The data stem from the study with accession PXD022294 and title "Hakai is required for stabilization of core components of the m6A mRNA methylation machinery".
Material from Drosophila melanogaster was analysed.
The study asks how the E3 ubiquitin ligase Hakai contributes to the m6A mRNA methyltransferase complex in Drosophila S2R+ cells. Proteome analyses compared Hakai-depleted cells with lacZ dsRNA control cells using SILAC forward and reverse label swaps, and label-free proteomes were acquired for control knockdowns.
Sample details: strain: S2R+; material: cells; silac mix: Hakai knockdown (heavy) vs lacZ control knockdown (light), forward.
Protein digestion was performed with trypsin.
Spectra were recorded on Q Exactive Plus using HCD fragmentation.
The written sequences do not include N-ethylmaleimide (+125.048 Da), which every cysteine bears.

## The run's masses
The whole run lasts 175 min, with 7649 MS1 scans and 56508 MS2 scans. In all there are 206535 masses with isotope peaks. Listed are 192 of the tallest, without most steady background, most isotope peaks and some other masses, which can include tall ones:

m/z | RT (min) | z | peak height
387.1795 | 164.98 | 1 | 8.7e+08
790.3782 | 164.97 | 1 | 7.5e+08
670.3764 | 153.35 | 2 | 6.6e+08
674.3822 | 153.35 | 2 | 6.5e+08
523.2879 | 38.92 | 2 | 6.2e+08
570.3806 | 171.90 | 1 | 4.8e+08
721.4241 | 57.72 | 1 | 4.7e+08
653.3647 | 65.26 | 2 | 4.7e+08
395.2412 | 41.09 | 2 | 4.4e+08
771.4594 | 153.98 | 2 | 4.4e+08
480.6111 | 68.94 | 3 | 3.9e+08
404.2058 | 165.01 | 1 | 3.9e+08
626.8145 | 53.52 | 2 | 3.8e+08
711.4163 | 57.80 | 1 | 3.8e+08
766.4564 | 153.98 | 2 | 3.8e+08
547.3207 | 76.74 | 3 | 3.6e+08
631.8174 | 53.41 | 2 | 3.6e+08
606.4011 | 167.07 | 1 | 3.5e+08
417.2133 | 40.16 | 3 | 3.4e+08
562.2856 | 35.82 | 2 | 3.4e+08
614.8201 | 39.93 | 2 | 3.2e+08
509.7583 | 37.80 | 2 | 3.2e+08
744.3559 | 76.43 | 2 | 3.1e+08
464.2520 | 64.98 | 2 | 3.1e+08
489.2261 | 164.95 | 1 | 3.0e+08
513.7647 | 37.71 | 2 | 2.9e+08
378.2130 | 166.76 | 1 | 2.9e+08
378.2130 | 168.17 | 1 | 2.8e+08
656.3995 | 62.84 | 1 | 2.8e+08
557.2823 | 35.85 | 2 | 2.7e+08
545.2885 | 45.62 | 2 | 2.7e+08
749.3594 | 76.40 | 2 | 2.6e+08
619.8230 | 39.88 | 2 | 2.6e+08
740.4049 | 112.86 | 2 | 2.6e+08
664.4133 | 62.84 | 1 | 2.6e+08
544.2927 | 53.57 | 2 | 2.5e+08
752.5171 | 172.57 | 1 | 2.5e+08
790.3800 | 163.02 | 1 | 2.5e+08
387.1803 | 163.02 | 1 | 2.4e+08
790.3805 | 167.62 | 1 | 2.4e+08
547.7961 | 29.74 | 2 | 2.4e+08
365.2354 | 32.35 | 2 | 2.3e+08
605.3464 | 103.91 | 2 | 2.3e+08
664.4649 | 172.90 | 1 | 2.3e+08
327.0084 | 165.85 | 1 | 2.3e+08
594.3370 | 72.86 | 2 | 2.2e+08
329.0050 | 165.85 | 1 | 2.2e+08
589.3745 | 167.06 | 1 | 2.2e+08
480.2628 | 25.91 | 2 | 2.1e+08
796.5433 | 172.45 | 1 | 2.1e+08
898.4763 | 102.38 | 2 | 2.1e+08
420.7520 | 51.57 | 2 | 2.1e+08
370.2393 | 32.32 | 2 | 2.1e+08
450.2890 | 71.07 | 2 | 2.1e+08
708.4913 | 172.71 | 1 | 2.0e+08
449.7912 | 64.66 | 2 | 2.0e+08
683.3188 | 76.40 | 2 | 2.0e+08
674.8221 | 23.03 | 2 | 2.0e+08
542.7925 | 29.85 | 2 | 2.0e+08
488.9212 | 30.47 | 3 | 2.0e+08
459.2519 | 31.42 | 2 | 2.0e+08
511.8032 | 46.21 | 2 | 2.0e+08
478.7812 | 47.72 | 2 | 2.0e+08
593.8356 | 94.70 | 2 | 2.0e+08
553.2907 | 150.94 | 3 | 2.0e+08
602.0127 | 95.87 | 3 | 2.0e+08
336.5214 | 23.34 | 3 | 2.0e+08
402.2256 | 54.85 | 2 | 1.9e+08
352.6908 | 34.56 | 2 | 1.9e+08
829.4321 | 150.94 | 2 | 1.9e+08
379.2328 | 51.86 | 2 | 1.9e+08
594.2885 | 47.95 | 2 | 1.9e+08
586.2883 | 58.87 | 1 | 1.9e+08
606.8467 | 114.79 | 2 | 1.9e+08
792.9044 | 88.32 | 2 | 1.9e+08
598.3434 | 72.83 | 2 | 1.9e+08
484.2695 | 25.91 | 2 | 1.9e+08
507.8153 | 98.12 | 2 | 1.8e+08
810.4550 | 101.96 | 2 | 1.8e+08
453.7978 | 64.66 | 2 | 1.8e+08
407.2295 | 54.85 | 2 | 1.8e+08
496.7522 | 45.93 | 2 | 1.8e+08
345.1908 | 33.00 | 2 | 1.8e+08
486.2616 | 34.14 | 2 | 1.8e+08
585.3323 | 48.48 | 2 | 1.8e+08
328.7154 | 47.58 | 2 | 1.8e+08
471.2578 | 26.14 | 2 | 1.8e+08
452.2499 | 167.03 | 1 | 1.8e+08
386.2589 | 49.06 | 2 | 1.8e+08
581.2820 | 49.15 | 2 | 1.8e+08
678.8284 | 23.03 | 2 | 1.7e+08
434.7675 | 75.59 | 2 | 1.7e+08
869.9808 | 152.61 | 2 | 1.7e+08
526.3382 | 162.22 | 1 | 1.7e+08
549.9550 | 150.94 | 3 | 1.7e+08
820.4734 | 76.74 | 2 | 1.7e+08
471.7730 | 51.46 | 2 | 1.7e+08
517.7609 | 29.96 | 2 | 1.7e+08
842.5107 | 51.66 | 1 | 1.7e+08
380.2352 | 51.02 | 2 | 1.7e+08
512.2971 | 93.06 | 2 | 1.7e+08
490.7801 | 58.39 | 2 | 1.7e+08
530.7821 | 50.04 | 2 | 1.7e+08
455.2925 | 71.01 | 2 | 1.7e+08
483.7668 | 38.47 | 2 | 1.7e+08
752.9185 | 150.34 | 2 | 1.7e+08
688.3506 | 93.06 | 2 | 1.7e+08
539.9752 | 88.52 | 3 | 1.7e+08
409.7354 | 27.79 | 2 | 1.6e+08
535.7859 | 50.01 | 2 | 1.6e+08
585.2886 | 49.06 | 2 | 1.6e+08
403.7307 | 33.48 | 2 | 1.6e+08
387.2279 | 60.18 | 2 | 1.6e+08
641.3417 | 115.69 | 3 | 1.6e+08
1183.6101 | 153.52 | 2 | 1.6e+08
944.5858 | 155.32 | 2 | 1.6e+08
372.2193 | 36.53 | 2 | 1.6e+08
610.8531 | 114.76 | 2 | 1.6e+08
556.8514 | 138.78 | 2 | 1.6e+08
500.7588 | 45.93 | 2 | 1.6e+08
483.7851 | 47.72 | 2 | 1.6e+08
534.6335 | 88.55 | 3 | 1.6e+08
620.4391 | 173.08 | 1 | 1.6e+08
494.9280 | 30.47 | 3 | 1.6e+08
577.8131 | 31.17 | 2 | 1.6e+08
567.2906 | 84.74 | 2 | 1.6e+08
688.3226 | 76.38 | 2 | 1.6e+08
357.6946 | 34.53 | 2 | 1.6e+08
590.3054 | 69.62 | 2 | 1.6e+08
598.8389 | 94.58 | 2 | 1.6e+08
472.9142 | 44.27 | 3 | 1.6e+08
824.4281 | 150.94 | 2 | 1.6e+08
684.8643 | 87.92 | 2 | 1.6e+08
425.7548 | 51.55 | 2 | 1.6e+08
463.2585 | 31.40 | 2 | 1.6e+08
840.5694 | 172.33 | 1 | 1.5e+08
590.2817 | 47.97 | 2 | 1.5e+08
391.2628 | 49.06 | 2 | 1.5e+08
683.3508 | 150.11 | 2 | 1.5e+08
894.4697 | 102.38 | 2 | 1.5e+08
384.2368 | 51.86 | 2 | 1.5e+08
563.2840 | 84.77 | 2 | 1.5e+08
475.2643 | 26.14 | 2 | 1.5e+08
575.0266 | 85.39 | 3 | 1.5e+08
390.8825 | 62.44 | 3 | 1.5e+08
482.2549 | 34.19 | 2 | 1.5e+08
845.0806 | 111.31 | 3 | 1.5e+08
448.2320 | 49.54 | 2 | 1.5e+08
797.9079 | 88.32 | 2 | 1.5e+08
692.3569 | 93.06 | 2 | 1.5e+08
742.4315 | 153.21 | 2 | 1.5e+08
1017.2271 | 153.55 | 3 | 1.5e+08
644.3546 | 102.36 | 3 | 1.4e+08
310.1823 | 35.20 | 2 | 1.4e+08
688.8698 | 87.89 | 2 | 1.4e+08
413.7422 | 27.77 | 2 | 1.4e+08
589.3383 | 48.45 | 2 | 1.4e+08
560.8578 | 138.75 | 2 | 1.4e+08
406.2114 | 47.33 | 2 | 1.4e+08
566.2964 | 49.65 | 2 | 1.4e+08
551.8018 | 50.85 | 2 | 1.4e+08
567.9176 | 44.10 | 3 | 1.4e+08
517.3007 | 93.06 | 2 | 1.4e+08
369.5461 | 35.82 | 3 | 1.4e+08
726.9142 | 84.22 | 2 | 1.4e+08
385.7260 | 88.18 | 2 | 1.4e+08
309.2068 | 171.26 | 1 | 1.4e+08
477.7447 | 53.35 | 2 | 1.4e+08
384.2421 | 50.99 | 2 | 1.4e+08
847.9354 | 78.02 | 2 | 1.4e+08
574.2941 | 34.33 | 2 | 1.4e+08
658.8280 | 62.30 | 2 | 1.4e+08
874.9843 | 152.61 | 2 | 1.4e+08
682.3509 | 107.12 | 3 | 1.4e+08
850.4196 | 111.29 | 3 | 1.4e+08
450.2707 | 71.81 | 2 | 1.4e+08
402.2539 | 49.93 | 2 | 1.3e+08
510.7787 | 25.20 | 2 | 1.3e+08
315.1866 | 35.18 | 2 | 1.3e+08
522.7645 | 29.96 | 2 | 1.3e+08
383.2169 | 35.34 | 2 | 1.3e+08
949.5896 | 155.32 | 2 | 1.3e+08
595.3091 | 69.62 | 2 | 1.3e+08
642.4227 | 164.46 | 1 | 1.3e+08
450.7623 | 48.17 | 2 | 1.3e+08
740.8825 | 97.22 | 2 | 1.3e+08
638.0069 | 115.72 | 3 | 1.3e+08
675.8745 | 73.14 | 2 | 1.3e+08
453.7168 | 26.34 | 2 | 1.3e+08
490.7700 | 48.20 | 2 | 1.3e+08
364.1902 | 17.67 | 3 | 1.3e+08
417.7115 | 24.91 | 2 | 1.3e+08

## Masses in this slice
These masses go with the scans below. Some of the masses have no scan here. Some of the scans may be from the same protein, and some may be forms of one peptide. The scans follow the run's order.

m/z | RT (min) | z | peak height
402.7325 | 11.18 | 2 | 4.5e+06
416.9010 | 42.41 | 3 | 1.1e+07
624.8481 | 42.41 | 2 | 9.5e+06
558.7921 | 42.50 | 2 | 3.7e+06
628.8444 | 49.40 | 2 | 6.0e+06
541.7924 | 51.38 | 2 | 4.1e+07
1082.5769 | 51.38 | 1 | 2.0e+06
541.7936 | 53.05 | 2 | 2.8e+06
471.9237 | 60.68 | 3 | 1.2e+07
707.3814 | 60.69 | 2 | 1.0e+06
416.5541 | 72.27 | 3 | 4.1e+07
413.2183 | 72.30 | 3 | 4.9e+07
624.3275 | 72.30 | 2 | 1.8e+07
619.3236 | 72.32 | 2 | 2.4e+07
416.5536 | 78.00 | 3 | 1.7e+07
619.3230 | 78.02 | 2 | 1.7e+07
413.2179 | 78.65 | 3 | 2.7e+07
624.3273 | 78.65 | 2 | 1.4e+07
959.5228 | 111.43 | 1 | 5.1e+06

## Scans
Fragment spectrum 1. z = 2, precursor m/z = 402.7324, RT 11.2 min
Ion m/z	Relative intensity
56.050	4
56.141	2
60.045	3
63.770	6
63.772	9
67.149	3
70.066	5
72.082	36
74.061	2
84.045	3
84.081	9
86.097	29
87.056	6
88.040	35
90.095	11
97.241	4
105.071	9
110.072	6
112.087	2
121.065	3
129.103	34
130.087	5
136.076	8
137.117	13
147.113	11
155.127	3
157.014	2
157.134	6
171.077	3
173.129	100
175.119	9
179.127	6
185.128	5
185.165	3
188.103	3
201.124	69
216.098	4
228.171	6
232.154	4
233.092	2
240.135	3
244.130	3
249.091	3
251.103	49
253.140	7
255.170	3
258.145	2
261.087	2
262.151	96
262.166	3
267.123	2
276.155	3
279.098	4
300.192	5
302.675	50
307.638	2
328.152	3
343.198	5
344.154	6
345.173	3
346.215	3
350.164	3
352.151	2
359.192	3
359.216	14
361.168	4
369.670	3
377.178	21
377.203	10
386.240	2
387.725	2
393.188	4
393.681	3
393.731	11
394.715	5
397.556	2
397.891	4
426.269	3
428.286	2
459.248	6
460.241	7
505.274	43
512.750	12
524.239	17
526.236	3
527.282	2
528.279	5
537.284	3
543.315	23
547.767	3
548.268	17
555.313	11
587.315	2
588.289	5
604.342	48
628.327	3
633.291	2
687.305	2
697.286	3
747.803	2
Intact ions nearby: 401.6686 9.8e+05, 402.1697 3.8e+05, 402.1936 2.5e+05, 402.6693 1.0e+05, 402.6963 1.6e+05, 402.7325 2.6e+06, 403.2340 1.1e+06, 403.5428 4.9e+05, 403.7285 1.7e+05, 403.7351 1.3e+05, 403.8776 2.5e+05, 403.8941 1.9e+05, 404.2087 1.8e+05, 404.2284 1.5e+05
Candidates: {"SLVKDSR": "99%"}
From: T-complex protein 1 subunit epsilon (CCT5, Q7KKI0)
Matched peaks: 60.045 -> a1; 72.082 -> immonium V; 84.081 -> immonium K-NH3; 86.097 -> immonium L/I; 88.040 -> immonium D; 112.087 -> immonium R-NH3; 173.129 -> a2; 175.119 -> y1; 201.124 -> b2; 228.171 -> VK internal; 244.130 -> KD internal; 253.140 -> y4^2; 262.151 -> y2; 300.192 -> b3; 302.675 -> y5^2; 343.198 -> VKD internal; 359.216 -> y6^2; 377.178 -> y3; 393.731 -> precursor-H2O^2; 428.286 -> b4; 505.274 -> y4; 543.315 -> b5; 587.315 -> y5-NH3; 604.342 -> y5

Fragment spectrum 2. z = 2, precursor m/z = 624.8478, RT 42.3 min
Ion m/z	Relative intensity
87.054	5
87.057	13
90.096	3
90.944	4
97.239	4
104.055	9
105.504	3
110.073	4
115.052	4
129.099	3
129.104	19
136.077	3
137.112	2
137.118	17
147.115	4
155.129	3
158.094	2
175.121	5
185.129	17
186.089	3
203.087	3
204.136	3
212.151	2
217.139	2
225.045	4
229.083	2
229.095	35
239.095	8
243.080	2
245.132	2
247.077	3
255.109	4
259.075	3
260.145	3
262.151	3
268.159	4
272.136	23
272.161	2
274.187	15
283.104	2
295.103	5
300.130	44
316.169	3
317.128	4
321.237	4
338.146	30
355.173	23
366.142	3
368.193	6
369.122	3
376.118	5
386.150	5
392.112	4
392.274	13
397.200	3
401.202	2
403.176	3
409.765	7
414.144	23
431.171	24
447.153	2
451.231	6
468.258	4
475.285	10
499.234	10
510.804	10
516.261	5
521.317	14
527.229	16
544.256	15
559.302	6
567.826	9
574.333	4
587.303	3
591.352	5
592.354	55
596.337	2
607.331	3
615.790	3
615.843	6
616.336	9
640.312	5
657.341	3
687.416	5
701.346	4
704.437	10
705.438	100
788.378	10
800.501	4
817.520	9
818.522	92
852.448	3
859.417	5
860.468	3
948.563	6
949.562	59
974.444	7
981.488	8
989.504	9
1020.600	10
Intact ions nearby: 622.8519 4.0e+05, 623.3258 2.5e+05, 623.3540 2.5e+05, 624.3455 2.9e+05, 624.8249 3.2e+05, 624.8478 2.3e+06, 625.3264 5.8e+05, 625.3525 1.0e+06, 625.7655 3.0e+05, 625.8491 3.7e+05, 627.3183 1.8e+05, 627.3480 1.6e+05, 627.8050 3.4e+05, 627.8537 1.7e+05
Candidates: {"GGNAMIIAEAK[Label:13C(6)15N(2)]R[Label:13C(6)15N(4)]": "99%"}
From: T-complex protein 1 subunit epsilon (CCT5, Q7KKI0)
Matched peaks: 87.054 -> a2; 104.055 -> immonium M; 115.052 -> b2; 158.094 -> NA-CO internal; 185.129 -> y1; 186.089 -> NA internal; 203.087 -> AM internal; 217.139 -> MI-CO internal; 229.095 -> b3; 245.132 -> MI internal; 272.136 -> a4; 283.104 -> b4-NH3; 300.130 -> b4; 316.169 -> AMI internal; 317.128 -> NAM internal; 321.237 -> y2; 392.274 -> y3; 403.176 -> a5; 409.765 -> y7^2; 414.144 -> b5-NH3; 431.171 -> b5; 475.285 -> y8^2; 510.804 -> y9^2; 516.261 -> a6; 521.317 -> y4; 527.229 -> b6-NH3; 544.256 -> b6; 567.826 -> y10^2; 592.354 -> y5; 596.337 -> y11^2; 615.843 -> precursor-H2O^2; 616.336 -> precursor-NH3^2; 640.312 -> b7-NH3; 657.341 -> b7; 705.438 -> y6; 818.522 -> y7; 949.562 -> y8; 1020.600 -> y9

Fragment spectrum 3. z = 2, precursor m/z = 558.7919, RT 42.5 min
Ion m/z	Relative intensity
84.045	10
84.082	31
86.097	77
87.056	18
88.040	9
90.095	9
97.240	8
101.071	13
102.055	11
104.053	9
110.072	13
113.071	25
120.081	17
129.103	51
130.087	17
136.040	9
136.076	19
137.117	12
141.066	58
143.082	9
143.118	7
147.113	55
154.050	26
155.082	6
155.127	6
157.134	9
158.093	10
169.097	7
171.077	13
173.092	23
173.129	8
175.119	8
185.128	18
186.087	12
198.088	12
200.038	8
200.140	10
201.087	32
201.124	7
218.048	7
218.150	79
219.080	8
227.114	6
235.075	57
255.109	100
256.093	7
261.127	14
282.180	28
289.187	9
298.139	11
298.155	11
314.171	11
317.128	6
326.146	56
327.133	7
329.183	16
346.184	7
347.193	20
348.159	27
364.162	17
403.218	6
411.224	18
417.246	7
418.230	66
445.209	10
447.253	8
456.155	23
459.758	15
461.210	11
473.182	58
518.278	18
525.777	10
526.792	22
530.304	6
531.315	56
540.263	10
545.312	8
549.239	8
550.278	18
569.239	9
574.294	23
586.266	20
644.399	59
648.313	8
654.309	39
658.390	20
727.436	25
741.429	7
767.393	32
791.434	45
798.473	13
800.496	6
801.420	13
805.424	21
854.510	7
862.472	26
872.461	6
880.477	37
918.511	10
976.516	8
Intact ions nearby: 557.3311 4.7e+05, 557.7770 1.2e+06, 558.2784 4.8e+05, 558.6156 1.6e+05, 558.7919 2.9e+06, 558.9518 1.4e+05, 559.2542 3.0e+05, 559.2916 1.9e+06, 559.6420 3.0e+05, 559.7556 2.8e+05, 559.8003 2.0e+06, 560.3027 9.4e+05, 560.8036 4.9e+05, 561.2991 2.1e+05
Candidates: {"[Delta:H(2)C(2)]-GGNAM[Oxidation]IIAEAK": "90%"}
From: T-complex protein 1 subunit epsilon (CCT5, Q7KKI0)
Matched peaks: 84.045 -> b1; 84.082 -> immonium K-NH3; 86.097 -> immonium L/I; 87.056 -> immonium N; 102.055 -> immonium E; 104.053 -> immonium M; 113.071 -> a2; 129.103 -> y1-H2O; 130.087 -> y1-NH3; 141.066 -> b2; 147.113 -> y1; 157.134 -> IA-CO internal; 158.093 -> NA-CO internal; 173.092 -> AE-CO internal; 185.128 -> IA internal; 186.087 -> NA internal; 200.140 -> y2-H2O; 201.087 -> AE internal; 201.124 -> y2-NH3; 218.150 -> y2; 219.080 -> AM[Oxidation] internal; 227.114 -> a3; 255.109 -> b3; 261.127 -> M[Oxidation]I internal; 314.171 -> IAE internal; 326.146 -> b4; 329.183 -> y3-H2O; 347.193 -> y3; 418.230 -> y4; 456.155 -> b5-NH3; 473.182 -> b5; 526.792 -> precursor-CH4SO^2; 531.315 -> y5; 550.278 -> precursor-NH3^2; 569.239 -> b6-NH3; 586.266 -> b6; 644.399 -> y6; 727.436 -> y7-CH4SO; 791.434 -> y7; 798.473 -> y8-CH4SO; 862.472 -> y8; 976.516 -> y9

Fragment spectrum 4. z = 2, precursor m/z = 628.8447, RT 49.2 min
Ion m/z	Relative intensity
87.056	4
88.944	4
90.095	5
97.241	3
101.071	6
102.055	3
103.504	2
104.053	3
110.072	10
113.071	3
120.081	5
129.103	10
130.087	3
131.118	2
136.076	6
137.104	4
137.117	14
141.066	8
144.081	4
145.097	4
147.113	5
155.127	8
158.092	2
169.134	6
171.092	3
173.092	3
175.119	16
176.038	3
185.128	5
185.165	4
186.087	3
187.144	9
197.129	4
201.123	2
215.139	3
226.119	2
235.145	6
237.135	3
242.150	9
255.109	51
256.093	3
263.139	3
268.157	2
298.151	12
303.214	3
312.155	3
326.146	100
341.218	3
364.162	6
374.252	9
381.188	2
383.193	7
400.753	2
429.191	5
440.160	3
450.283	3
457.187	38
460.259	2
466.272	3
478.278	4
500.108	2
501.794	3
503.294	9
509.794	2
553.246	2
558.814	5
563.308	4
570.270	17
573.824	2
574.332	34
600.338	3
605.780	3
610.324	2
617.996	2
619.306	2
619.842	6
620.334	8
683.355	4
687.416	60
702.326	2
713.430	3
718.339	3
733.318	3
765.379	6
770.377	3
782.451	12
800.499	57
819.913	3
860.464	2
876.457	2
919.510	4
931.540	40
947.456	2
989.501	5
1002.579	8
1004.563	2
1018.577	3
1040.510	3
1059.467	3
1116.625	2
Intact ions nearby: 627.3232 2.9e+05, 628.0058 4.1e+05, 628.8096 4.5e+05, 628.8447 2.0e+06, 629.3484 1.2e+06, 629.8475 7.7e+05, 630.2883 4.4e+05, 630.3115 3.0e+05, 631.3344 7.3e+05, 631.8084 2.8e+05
Compared with scan 3, this peptide measures about 140.11 Da heavier. Recurring here: scan 3's b2, b3 and b4. Moved by the same mass: that scan's y7 to 931.540 (y8 here), y8 to 1002.579 (y9 here), y9 to 1116.625 (y10 here).
Candidates: {"[Delta:H(2)C(2)]-GGNAMIIAEAKR": "85%"}
From: T-complex protein 1 subunit epsilon (CCT5, Q7KKI0)
Matched peaks: 87.056 -> immonium N; 102.055 -> immonium E; 104.053 -> immonium M; 113.071 -> a2; 141.066 -> b2; 158.092 -> y1-NH3; 175.119 -> y1; 185.128 -> IA internal; 186.087 -> NA internal; 255.109 -> b3; 298.151 -> a4; 303.214 -> y2; 326.146 -> b4; 374.252 -> y3; 400.753 -> y7^2; 429.191 -> a5; 440.160 -> b5-NH3; 457.187 -> b5; 466.272 -> y8^2; 501.794 -> y9^2; 503.294 -> y4; 553.246 -> b6-NH3; 558.814 -> y10^2; 570.270 -> b6; 574.332 -> y5; 619.842 -> precursor-H2O^2; 620.334 -> precursor-NH3^2; 683.355 -> b7; 687.416 -> y6; 800.499 -> y7; 931.540 -> y8; 1002.579 -> y9; 1116.625 -> y10

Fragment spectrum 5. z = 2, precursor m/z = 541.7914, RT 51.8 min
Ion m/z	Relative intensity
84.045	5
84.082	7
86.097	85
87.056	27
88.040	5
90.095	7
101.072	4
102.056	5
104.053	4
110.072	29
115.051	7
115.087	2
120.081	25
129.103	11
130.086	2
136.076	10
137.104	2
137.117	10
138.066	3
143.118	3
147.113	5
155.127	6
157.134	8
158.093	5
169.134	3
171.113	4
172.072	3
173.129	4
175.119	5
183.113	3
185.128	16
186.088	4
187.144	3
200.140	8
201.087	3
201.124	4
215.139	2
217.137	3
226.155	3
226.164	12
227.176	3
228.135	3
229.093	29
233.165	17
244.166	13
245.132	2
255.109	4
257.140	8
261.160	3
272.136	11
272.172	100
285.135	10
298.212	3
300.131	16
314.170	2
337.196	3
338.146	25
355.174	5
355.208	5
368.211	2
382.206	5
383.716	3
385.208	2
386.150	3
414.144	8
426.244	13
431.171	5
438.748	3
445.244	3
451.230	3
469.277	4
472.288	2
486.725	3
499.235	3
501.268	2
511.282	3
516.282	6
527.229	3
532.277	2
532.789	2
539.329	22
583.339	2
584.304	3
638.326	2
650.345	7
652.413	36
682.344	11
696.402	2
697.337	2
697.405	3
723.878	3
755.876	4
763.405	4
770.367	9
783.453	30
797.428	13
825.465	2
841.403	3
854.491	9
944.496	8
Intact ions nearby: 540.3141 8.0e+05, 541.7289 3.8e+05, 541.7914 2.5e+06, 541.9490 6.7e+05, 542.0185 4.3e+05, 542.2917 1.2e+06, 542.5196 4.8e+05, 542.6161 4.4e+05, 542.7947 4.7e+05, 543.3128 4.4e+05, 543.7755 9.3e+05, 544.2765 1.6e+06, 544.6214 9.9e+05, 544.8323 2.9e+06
Relative to scan 2, this peptide measures about 166.11 Da lighter. Recurring here: scan 2's b2, b3, b4 and b5. Shifted by that mass: scan 2's y2 to 155.127 (y1 here), y3 to 226.164 (y2 here), y4 to 355.208 (y3 here), y5 to 426.244 (y4 here), y6 to 539.329 (y5 here).
Candidates: {"GGNAMIIAEAK[Label:13C(6)15N(2)]": "99%"}
From: T-complex protein 1 subunit epsilon (CCT5, Q7KKI0)
Matched peaks: 84.045 -> immonium E-H2O; 86.097 -> immonium L/I; 87.056 -> a2; 102.056 -> immonium E; 104.053 -> immonium M; 115.051 -> b2; 137.117 -> y1-H2O; 155.127 -> y1; 226.164 -> y2; 229.093 -> b3; 261.160 -> y5-H2O^2; 272.136 -> a4; 298.212 -> IIA internal; 300.131 -> b4; 314.170 -> IAE internal; 337.196 -> y3-H2O; 355.208 -> y3; 383.716 -> y7-NH3^2; 385.208 -> IAEA internal; 414.144 -> b5-NH3; 426.244 -> y4; 431.171 -> b5; 527.229 -> b6-NH3; 532.789 -> precursor-H2O^2; 539.329 -> y5; 652.413 -> y6; 783.453 -> y7; 854.491 -> y8

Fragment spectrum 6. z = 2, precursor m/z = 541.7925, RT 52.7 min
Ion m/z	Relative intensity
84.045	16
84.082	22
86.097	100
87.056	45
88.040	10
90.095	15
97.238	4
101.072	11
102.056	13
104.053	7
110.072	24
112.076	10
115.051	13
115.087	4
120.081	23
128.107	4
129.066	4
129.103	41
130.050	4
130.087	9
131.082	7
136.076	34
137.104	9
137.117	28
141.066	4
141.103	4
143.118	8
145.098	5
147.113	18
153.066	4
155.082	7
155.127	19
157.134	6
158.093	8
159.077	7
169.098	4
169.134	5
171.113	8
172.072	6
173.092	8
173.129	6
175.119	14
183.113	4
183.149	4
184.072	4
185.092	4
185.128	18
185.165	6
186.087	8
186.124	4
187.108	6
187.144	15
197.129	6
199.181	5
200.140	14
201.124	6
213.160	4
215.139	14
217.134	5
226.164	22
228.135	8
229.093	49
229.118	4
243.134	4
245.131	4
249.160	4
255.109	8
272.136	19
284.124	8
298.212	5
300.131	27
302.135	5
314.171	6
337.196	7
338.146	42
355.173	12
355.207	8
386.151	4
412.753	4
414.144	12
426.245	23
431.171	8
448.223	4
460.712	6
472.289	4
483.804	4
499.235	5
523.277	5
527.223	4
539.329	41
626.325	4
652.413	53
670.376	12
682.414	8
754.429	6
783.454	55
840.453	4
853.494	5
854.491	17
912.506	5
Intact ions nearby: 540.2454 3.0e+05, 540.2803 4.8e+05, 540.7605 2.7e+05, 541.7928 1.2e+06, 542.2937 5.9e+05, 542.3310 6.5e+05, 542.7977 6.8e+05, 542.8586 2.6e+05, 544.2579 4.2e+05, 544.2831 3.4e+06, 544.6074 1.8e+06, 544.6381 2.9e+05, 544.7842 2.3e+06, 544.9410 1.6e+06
The same precursor as scan 5. Recurring here: that scan's y1, y2, y3, y4, y5, y6, y7 and y8.
Candidates: {"GGNAMIIAEAK[Label:13C(6)15N(2)]": "99%"}
From: T-complex protein 1 subunit epsilon (CCT5, Q7KKI0)
Matched peaks: 84.045 -> immonium E-H2O; 86.097 -> immonium L/I; 87.056 -> a2; 102.056 -> immonium E; 104.053 -> immonium M; 115.051 -> b2; 137.117 -> y1-H2O; 155.127 -> y1; 157.134 -> IA-CO internal; 158.093 -> NA-CO internal; 172.072 -> GN internal; 185.128 -> IA internal; 186.087 -> NA internal; 226.164 -> y2; 229.093 -> b3; 245.131 -> MI internal; 272.136 -> a4; 298.212 -> IIA internal; 300.131 -> b4; 314.171 -> IAE internal; 337.196 -> y3-H2O; 355.207 -> y3; 414.144 -> b5-NH3; 426.245 -> y4; 431.171 -> b5; 539.329 -> y5; 652.413 -> y6; 783.454 -> y7; 854.491 -> y8

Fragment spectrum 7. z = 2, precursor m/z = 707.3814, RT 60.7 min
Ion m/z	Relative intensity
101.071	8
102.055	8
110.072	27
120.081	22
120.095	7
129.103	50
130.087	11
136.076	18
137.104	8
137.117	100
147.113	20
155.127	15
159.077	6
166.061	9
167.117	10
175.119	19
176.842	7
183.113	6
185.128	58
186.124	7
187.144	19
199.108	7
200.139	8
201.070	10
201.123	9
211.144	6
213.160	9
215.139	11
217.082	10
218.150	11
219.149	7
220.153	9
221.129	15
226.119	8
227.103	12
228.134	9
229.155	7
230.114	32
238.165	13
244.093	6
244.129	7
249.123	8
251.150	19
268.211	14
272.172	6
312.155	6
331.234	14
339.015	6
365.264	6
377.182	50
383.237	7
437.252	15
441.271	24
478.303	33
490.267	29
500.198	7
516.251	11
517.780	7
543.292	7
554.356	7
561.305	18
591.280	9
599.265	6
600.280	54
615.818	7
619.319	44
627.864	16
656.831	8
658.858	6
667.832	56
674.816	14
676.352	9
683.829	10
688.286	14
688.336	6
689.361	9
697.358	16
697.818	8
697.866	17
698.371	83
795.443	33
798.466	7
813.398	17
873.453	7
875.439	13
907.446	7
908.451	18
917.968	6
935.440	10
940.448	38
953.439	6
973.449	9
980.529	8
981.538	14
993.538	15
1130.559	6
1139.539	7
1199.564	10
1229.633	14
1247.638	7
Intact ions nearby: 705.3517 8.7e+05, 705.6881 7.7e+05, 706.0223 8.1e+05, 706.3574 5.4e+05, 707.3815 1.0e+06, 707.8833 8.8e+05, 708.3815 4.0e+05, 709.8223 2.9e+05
Candidates: {"R[Label:13C(6)15N(4)]SIHDAICVVR[Label:13C(6)15N(4)]": "20%", "R[Label:13C(6)15N(4)]SLHDALCVVR[Label:13C(6)15N(4)]": "20%"}
From: T-complex protein 1 subunit epsilon (CCT5, Q7KKI0), if the peptide is right
Matched peaks, assuming the first: 110.072 -> immonium H; 167.117 -> y1-H2O; 185.128 -> y1; 516.251 -> b8^2; 615.818 -> y10-NH3^2; 619.319 -> b5; 698.371 -> precursor-H2O^2; 795.443 -> y6; 1130.559 -> b9; 1229.633 -> b10; 1247.638 -> y10

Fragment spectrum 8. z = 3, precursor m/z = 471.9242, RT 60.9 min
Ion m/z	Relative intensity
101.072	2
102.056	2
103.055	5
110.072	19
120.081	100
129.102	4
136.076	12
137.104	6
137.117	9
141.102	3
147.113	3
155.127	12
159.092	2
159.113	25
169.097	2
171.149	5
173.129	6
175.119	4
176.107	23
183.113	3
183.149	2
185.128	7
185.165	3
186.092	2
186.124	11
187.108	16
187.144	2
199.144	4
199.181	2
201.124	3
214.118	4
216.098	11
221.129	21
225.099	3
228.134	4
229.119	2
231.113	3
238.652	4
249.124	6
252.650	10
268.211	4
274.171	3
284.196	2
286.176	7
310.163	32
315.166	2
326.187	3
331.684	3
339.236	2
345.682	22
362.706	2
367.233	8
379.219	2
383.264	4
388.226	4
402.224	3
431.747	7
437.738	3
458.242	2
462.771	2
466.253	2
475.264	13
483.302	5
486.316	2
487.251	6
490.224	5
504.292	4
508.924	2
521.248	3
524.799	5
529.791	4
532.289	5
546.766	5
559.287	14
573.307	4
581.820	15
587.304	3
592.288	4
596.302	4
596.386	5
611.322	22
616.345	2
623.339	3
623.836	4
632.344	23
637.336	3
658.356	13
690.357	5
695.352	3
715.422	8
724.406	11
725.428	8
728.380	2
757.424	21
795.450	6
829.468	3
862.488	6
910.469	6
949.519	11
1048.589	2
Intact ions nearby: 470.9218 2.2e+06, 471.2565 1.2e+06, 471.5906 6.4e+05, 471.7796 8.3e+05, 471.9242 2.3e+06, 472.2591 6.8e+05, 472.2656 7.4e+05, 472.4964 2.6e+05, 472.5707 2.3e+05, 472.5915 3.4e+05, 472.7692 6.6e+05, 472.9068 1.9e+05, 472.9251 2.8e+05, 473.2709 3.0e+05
Candidates: {"R[Label:13C(6)15N(4)]SIHDAICVVR[Label:13C(6)15N(4)]": "50%", "R[Label:13C(6)15N(4)]SLHDALCVVR[Label:13C(6)15N(4)]": "50%"}
From: T-complex protein 1 subunit epsilon (CCT5, Q7KKI0)
Matched peaks, assuming the first: 110.072 -> immonium H; 185.128 -> y1; 252.650 -> b4^2; 284.196 -> y2; 310.163 -> b5^2; 339.236 -> a3; 345.682 -> b6^2; 362.706 -> y5^2; 367.233 -> b3; 383.264 -> y3; 402.224 -> b7^2; 504.292 -> b4; 611.322 -> y4; 690.357 -> b6; 724.406 -> y5; 795.450 -> y6; 910.469 -> y7

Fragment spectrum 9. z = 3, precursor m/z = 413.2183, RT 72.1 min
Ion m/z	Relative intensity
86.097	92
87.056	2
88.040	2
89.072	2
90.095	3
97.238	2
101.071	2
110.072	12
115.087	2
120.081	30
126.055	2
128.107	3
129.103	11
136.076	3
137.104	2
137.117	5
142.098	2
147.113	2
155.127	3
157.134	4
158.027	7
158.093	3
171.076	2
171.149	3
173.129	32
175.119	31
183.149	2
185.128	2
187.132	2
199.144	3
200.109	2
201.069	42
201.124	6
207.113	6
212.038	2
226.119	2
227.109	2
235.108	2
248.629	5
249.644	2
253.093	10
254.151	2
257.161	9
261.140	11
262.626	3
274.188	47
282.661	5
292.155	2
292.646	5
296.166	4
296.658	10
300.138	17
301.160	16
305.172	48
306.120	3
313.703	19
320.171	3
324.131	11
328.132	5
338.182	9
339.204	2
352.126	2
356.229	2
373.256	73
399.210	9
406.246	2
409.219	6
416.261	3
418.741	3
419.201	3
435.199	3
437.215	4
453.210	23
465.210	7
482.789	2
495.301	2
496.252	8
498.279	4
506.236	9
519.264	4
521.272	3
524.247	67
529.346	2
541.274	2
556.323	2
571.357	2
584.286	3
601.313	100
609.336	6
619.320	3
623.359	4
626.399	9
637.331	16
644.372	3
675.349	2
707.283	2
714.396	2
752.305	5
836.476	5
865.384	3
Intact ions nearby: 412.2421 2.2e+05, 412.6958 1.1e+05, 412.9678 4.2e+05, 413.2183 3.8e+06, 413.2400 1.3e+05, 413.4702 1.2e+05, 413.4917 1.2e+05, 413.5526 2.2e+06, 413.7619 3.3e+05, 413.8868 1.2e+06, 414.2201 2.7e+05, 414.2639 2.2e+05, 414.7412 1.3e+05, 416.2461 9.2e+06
Candidates: {"SIHDAICVVR": "50%", "SLHDALCVVR": "50%"}
From: T-complex protein 1 subunit epsilon (CCT5, Q7KKI0)
Matched peaks, assuming the first: 86.097 -> immonium L/I; 88.040 -> immonium D; 110.072 -> immonium H; 157.134 -> AI-CO internal; 158.093 -> y1-NH3; 171.149 -> VV-CO internal; 173.129 -> a2; 175.119 -> y1; 185.128 -> AI internal; 187.132 -> y3^2; 199.144 -> VV internal; 201.124 -> b2; 227.109 -> b4^2; 253.093 -> HD internal; 257.161 -> y2-NH3; 262.626 -> b5^2; 274.188 -> y2; 292.646 -> y4-NH3^2; 300.138 -> CV-CO internal; 301.160 -> y4^2; 320.171 -> b3-H2O; 324.131 -> HDA internal; 328.132 -> CV internal; 338.182 -> b3; 356.229 -> y3-NH3; 373.256 -> y3; 435.199 -> b4-H2O; 437.215 -> IHDA internal; 453.210 -> b4; 496.252 -> a5; 506.236 -> b5-H2O; 519.264 -> y8^2; 524.247 -> b5; 584.286 -> y4-NH3; 601.313 -> y4; 609.336 -> a6; 619.320 -> b6-H2O; 637.331 -> b6; 714.396 -> y5; 865.384 -> b7

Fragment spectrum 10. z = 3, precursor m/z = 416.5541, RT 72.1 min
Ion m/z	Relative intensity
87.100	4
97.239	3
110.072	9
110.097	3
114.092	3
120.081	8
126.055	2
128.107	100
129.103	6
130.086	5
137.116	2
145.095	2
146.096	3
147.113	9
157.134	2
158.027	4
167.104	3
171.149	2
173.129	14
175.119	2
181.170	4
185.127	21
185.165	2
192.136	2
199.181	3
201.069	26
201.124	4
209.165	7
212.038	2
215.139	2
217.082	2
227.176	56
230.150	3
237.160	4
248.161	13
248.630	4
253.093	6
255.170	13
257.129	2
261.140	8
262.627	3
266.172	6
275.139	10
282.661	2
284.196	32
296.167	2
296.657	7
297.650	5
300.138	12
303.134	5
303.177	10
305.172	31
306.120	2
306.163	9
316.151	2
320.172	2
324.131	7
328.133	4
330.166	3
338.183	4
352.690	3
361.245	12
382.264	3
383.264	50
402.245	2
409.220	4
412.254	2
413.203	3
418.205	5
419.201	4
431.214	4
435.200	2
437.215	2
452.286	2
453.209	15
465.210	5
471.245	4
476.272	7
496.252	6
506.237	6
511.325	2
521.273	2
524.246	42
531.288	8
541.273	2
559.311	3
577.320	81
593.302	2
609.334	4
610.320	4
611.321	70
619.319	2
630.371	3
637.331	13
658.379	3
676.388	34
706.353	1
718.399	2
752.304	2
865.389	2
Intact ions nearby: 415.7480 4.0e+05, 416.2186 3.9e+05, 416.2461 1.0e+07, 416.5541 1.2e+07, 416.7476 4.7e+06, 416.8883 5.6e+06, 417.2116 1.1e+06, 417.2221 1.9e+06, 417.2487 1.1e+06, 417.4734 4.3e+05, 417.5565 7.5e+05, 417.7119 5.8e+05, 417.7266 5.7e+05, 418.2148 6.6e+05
Candidates: {"SIHDAICVVR[Label:13C(6)15N(4)]": "50%", "SLHDALCVVR[Label:13C(6)15N(4)]": "50%"}
From: T-complex protein 1 subunit epsilon (CCT5, Q7KKI0)
Matched peaks, assuming the first: 110.072 -> immonium H; 173.129 -> a2; 185.127 -> y1; 192.136 -> y3^2; 201.124 -> b2; 262.627 -> b5^2; 284.196 -> y2; 297.650 -> y4-NH3^2; 306.163 -> y4^2; 320.172 -> b3-H2O; 324.131 -> HDA internal; 338.183 -> b3; 383.264 -> y3; 435.200 -> b4-H2O; 437.215 -> IHDA internal; 453.209 -> b4; 496.252 -> a5; 506.237 -> b5-H2O; 524.246 -> b5; 609.334 -> a6; 611.321 -> y4; 619.319 -> b6-H2O; 637.331 -> b6; 865.389 -> b7

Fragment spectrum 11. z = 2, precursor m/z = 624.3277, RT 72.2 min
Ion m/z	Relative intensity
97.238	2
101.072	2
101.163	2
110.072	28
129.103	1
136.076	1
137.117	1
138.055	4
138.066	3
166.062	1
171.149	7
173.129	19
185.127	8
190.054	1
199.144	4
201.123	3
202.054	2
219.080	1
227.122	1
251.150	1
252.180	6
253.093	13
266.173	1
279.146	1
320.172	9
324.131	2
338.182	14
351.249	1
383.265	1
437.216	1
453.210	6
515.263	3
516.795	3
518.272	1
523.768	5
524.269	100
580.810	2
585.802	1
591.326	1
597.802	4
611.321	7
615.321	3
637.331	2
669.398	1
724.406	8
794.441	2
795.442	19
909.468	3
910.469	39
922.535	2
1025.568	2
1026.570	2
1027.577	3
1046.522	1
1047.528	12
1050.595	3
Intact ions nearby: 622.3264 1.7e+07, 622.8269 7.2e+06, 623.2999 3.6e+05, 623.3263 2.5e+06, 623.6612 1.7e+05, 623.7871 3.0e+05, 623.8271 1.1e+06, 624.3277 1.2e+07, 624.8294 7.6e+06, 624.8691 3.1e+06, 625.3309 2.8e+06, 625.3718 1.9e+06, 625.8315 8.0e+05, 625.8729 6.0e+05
Candidates: {"SIHDAICVVR[Label:13C(6)15N(4)]": "50%", "SLHDALCVVR[Label:13C(6)15N(4)]": "50%"}
From: T-complex protein 1 subunit epsilon (CCT5, Q7KKI0)
Matched peaks, assuming the first: 110.072 -> immonium H; 171.149 -> VV-CO internal; 173.129 -> a2; 185.127 -> y1; 199.144 -> VV internal; 201.123 -> b2; 251.150 -> IH internal; 253.093 -> HD internal; 320.172 -> b3-H2O; 324.131 -> HDA internal; 338.182 -> b3; 383.265 -> y3; 437.216 -> IHDA internal; 453.210 -> b4; 515.263 -> y8-H2O^2; 524.269 -> y8^2; 580.810 -> y9^2; 611.321 -> y4; 615.321 -> precursor-H2O^2; 637.331 -> b6; 724.406 -> y5; 795.442 -> y6; 910.469 -> y7; 1047.528 -> y8

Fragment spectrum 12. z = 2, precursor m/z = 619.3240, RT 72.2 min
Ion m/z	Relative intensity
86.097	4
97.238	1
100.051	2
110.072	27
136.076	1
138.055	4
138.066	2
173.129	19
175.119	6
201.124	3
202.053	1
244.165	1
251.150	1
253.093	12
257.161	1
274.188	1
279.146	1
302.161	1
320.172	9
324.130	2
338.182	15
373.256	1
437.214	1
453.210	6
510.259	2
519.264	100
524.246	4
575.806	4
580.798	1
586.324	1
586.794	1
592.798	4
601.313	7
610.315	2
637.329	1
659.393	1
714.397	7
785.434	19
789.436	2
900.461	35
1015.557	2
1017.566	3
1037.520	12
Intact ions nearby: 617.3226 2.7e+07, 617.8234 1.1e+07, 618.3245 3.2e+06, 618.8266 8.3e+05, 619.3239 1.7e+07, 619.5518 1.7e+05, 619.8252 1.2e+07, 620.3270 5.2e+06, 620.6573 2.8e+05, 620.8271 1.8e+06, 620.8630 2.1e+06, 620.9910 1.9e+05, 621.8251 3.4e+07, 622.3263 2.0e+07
Candidates: {"SIHDAICVVR": "50%", "SLHDALCVVR": "50%"}
From: T-complex protein 1 subunit epsilon (CCT5, Q7KKI0)
Matched peaks, assuming the first: 86.097 -> immonium L/I; 110.072 -> immonium H; 173.129 -> a2; 175.119 -> y1; 201.124 -> b2; 251.150 -> IH internal; 253.093 -> HD internal; 257.161 -> y2-NH3; 274.188 -> y2; 320.172 -> b3-H2O; 324.130 -> HDA internal; 338.182 -> b3; 373.256 -> y3; 437.214 -> IHDA internal; 453.210 -> b4; 510.259 -> y8-H2O^2; 519.264 -> y8^2; 524.246 -> b5; 575.806 -> y9^2; 601.313 -> y4; 610.315 -> precursor-H2O^2; 637.329 -> b6; 714.397 -> y5; 785.434 -> y6; 900.461 -> y7; 1037.520 -> y8

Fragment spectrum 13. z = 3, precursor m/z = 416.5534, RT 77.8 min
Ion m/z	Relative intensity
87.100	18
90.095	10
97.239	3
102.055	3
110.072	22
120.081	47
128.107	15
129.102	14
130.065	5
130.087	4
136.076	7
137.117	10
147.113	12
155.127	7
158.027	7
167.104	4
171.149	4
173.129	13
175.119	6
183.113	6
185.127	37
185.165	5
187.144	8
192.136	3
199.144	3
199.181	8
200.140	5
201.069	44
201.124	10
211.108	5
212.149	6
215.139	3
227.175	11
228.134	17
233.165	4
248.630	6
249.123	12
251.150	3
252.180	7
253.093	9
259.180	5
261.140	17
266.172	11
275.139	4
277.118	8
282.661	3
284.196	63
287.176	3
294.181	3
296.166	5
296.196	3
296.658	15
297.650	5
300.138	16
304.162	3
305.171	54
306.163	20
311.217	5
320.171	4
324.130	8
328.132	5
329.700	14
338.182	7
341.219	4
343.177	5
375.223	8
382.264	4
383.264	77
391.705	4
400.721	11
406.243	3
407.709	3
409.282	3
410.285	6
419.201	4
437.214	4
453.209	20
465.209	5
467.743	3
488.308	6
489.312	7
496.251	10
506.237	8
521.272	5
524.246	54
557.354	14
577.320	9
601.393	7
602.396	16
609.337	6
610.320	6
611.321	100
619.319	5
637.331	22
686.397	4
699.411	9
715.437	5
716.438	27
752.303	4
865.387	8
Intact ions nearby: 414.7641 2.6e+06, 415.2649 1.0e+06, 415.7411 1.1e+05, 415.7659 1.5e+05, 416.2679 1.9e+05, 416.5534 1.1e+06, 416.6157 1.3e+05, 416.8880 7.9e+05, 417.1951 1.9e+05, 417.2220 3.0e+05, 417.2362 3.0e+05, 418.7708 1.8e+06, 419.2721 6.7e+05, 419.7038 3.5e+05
Candidates: {"SIHDAICVVR[Label:13C(6)15N(4)]": "50%", "SLHDALCVVR[Label:13C(6)15N(4)]": "50%"}
From: T-complex protein 1 subunit epsilon (CCT5, Q7KKI0)
Matched peaks, assuming the first: 110.072 -> immonium H; 171.149 -> VV-CO internal; 173.129 -> a2; 183.113 -> b2-H2O; 185.127 -> y1; 192.136 -> y3^2; 199.144 -> VV internal; 201.124 -> b2; 251.150 -> IH internal; 253.093 -> HD internal; 284.196 -> y2; 297.650 -> y4-NH3^2; 300.138 -> CV-CO internal; 304.162 -> y7^3; 306.163 -> y4^2; 320.171 -> b3-H2O; 324.130 -> HDA internal; 328.132 -> CV internal; 338.182 -> b3; 383.264 -> y3; 437.214 -> IHDA internal; 453.209 -> b4; 496.251 -> a5; 506.237 -> b5-H2O; 524.246 -> b5; 609.337 -> a6; 611.321 -> y4; 619.319 -> b6-H2O; 637.331 -> b6; 865.387 -> b7

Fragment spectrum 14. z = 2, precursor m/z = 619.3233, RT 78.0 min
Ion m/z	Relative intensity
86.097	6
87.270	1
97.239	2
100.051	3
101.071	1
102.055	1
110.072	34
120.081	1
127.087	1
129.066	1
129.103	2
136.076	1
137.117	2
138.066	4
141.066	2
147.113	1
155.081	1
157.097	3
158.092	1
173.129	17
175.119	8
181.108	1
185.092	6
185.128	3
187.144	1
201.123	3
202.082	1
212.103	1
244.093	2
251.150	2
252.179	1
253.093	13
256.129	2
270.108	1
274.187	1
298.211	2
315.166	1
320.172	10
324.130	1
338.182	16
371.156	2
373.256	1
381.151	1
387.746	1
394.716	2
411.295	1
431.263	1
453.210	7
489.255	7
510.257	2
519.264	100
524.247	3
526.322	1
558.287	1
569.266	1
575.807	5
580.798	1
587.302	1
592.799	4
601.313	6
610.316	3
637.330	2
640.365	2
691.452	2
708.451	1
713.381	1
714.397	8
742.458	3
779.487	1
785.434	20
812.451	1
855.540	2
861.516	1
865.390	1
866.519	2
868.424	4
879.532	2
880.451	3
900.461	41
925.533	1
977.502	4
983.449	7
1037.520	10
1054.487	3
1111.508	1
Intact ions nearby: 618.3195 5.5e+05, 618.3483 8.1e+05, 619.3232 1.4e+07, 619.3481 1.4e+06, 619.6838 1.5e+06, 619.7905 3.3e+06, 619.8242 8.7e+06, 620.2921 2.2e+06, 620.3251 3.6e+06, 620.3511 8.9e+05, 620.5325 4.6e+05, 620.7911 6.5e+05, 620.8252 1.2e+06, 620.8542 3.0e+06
Candidates: {"SIHDAICVVR": "50%", "SLHDALCVVR": "50%"}
From: T-complex protein 1 subunit epsilon (CCT5, Q7KKI0)
Matched peaks, assuming the first: 86.097 -> immonium L/I; 110.072 -> immonium H; 158.092 -> y1-NH3; 173.129 -> a2; 175.119 -> y1; 185.128 -> AI internal; 201.123 -> b2; 251.150 -> IH internal; 253.093 -> HD internal; 274.187 -> y2; 320.172 -> b3-H2O; 324.130 -> HDA internal; 338.182 -> b3; 373.256 -> y3; 453.210 -> b4; 510.257 -> y8-H2O^2; 519.264 -> y8^2; 524.247 -> b5; 575.807 -> y9^2; 601.313 -> y4; 610.316 -> precursor-H2O^2; 637.330 -> b6; 714.397 -> y5; 785.434 -> y6; 865.390 -> b7; 900.461 -> y7; 1037.520 -> y8

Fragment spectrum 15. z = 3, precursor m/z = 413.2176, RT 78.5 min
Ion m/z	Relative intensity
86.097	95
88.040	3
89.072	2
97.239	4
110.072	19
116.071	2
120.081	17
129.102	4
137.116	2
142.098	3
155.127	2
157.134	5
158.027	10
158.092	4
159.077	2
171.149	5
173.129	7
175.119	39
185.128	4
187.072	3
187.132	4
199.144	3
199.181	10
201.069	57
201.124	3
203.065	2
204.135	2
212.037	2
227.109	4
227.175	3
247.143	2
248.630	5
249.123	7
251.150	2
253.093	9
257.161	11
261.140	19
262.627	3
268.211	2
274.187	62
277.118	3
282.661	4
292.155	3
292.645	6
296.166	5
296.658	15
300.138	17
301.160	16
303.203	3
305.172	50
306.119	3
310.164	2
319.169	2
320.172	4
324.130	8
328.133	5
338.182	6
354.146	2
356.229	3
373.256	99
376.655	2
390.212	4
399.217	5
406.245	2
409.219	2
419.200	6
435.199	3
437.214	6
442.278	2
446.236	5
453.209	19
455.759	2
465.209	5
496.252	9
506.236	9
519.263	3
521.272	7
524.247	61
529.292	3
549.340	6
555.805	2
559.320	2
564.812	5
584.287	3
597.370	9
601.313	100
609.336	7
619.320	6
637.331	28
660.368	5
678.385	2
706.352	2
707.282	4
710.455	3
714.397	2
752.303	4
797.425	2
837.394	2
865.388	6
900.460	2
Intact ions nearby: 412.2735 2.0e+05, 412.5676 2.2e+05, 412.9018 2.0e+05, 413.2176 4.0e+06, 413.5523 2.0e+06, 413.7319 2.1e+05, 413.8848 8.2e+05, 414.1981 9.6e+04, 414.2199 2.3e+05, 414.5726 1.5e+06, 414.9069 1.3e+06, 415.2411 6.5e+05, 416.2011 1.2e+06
Candidates: {"SIHDAICVVR": "50%", "SLHDALCVVR": "50%"}
From: T-complex protein 1 subunit epsilon (CCT5, Q7KKI0)
Matched peaks, assuming the first: 86.097 -> immonium L/I; 88.040 -> immonium D; 110.072 -> immonium H; 157.134 -> AI-CO internal; 158.092 -> y1-NH3; 159.077 -> DA-CO internal; 171.149 -> VV-CO internal; 173.129 -> a2; 175.119 -> y1; 185.128 -> AI internal; 187.072 -> DA internal; 187.132 -> y3^2; 199.144 -> VV internal; 201.124 -> b2; 227.109 -> b4^2; 251.150 -> IH internal; 253.093 -> HD internal; 257.161 -> y2-NH3; 262.627 -> b5^2; 274.187 -> y2; 292.645 -> y4-NH3^2; 300.138 -> CV-CO internal; 301.160 -> y4^2; 310.164 -> b6-H2O^2; 319.169 -> b6^2; 320.172 -> b3-H2O; 324.130 -> HDA internal; 328.133 -> CV internal; 338.182 -> b3; 356.229 -> y3-NH3; 373.256 -> y3; 435.199 -> b4-H2O; 437.214 -> IHDA internal; 453.209 -> b4; 496.252 -> a5; 506.236 -> b5-H2O; 519.263 -> y8^2; 524.247 -> b5; 584.287 -> y4-NH3; 601.313 -> y4; 609.336 -> a6; 619.320 -> b6-H2O; 637.331 -> b6; 714.397 -> y5; 837.394 -> a7; 865.388 -> b7; 900.460 -> y7

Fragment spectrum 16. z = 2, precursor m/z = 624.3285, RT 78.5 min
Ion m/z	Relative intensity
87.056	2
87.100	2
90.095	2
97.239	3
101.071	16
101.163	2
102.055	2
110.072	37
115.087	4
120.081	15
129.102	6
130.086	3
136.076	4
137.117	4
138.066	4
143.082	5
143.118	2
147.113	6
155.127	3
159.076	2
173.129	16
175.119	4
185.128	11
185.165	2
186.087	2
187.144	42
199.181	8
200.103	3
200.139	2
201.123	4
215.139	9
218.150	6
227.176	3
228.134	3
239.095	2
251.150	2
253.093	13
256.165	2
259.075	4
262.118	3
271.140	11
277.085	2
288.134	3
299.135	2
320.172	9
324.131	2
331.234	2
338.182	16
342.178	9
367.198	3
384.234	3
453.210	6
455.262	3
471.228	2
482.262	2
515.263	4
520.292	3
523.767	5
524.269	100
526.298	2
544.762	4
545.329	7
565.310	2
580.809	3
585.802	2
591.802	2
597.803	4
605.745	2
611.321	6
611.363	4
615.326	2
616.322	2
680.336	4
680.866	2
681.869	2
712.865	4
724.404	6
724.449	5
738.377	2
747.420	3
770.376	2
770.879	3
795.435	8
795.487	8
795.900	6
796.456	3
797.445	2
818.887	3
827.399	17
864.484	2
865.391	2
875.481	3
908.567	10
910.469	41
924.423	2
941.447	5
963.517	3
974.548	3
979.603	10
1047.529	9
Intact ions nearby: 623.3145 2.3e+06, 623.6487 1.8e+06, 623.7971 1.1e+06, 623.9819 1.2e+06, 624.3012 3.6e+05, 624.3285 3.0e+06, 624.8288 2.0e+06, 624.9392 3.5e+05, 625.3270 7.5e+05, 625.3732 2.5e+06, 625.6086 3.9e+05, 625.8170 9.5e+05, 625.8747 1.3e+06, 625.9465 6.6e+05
Candidates: {"SIHDAICVVR[Label:13C(6)15N(4)]": "50%", "SLHDALCVVR[Label:13C(6)15N(4)]": "50%"}
From: T-complex protein 1 subunit epsilon (CCT5, Q7KKI0)
Matched peaks, assuming the first: 110.072 -> immonium H; 173.129 -> a2; 185.128 -> y1; 201.123 -> b2; 251.150 -> IH internal; 253.093 -> HD internal; 320.172 -> b3-H2O; 324.131 -> HDA internal; 338.182 -> b3; 453.210 -> b4; 515.263 -> y8-H2O^2; 524.269 -> y8^2; 580.809 -> y9^2; 611.321 -> y4; 615.326 -> precursor-H2O^2; 724.404 -> y5; 795.435 -> y6; 865.391 -> b7; 910.469 -> y7; 1047.529 -> y8

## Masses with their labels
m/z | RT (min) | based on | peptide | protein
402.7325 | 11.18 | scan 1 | SLVKDSR | CCT5
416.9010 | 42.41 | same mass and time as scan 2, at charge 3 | GGNAMIIAEAK[Label:13C(6)15N(2)]R[Label:13C(6)15N(4)] | CCT5
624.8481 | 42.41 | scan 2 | GGNAMIIAEAK[Label:13C(6)15N(2)]R[Label:13C(6)15N(4)] | CCT5
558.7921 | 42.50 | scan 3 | [Delta:H(2)C(2)]-GGNAM[Oxidation]IIAEAK | CCT5
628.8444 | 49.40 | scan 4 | [Delta:H(2)C(2)]-GGNAMIIAEAKR | CCT5
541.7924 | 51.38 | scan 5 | GGNAMIIAEAK[Label:13C(6)15N(2)] | CCT5
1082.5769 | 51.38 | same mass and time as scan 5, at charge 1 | GGNAMIIAEAK[Label:13C(6)15N(2)] | CCT5
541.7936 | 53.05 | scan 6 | GGNAMIIAEAK[Label:13C(6)15N(2)] | CCT5
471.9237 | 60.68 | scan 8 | R[Label:13C(6)15N(4)]SIHDAICVVR[Label:13C(6)15N(4)] (I or L uncertain) | CCT5
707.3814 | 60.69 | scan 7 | R[Label:13C(6)15N(4)]SIHDAICVVR[Label:13C(6)15N(4)] (only a guess) | CCT5, if the peptide is right
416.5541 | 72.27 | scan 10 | SIHDAICVVR[Label:13C(6)15N(4)] (I or L uncertain) | CCT5
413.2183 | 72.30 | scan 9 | SIHDAICVVR (I or L uncertain) | CCT5
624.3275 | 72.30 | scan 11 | SIHDAICVVR[Label:13C(6)15N(4)] (I or L uncertain) | CCT5
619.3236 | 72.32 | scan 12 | SIHDAICVVR (I or L uncertain) | CCT5
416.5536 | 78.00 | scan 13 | SIHDAICVVR[Label:13C(6)15N(4)] (I or L uncertain) | CCT5
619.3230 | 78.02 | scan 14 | SIHDAICVVR (I or L uncertain) | CCT5
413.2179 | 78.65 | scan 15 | SIHDAICVVR (I or L uncertain) | CCT5
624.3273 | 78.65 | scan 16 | SIHDAICVVR[Label:13C(6)15N(4)] (I or L uncertain) | CCT5
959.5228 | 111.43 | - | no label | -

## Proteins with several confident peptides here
- Scans 1, 2, 3, 4, 5, 6, 8, 9, 10, 11, 12, 13, 14, 15 and 16: 5 peptides of T-complex protein 1 subunit epsilon (CCT5, Q7KKI0). These scans cover residues 390-418 of its 542 residues. Scan 7 may belong here too.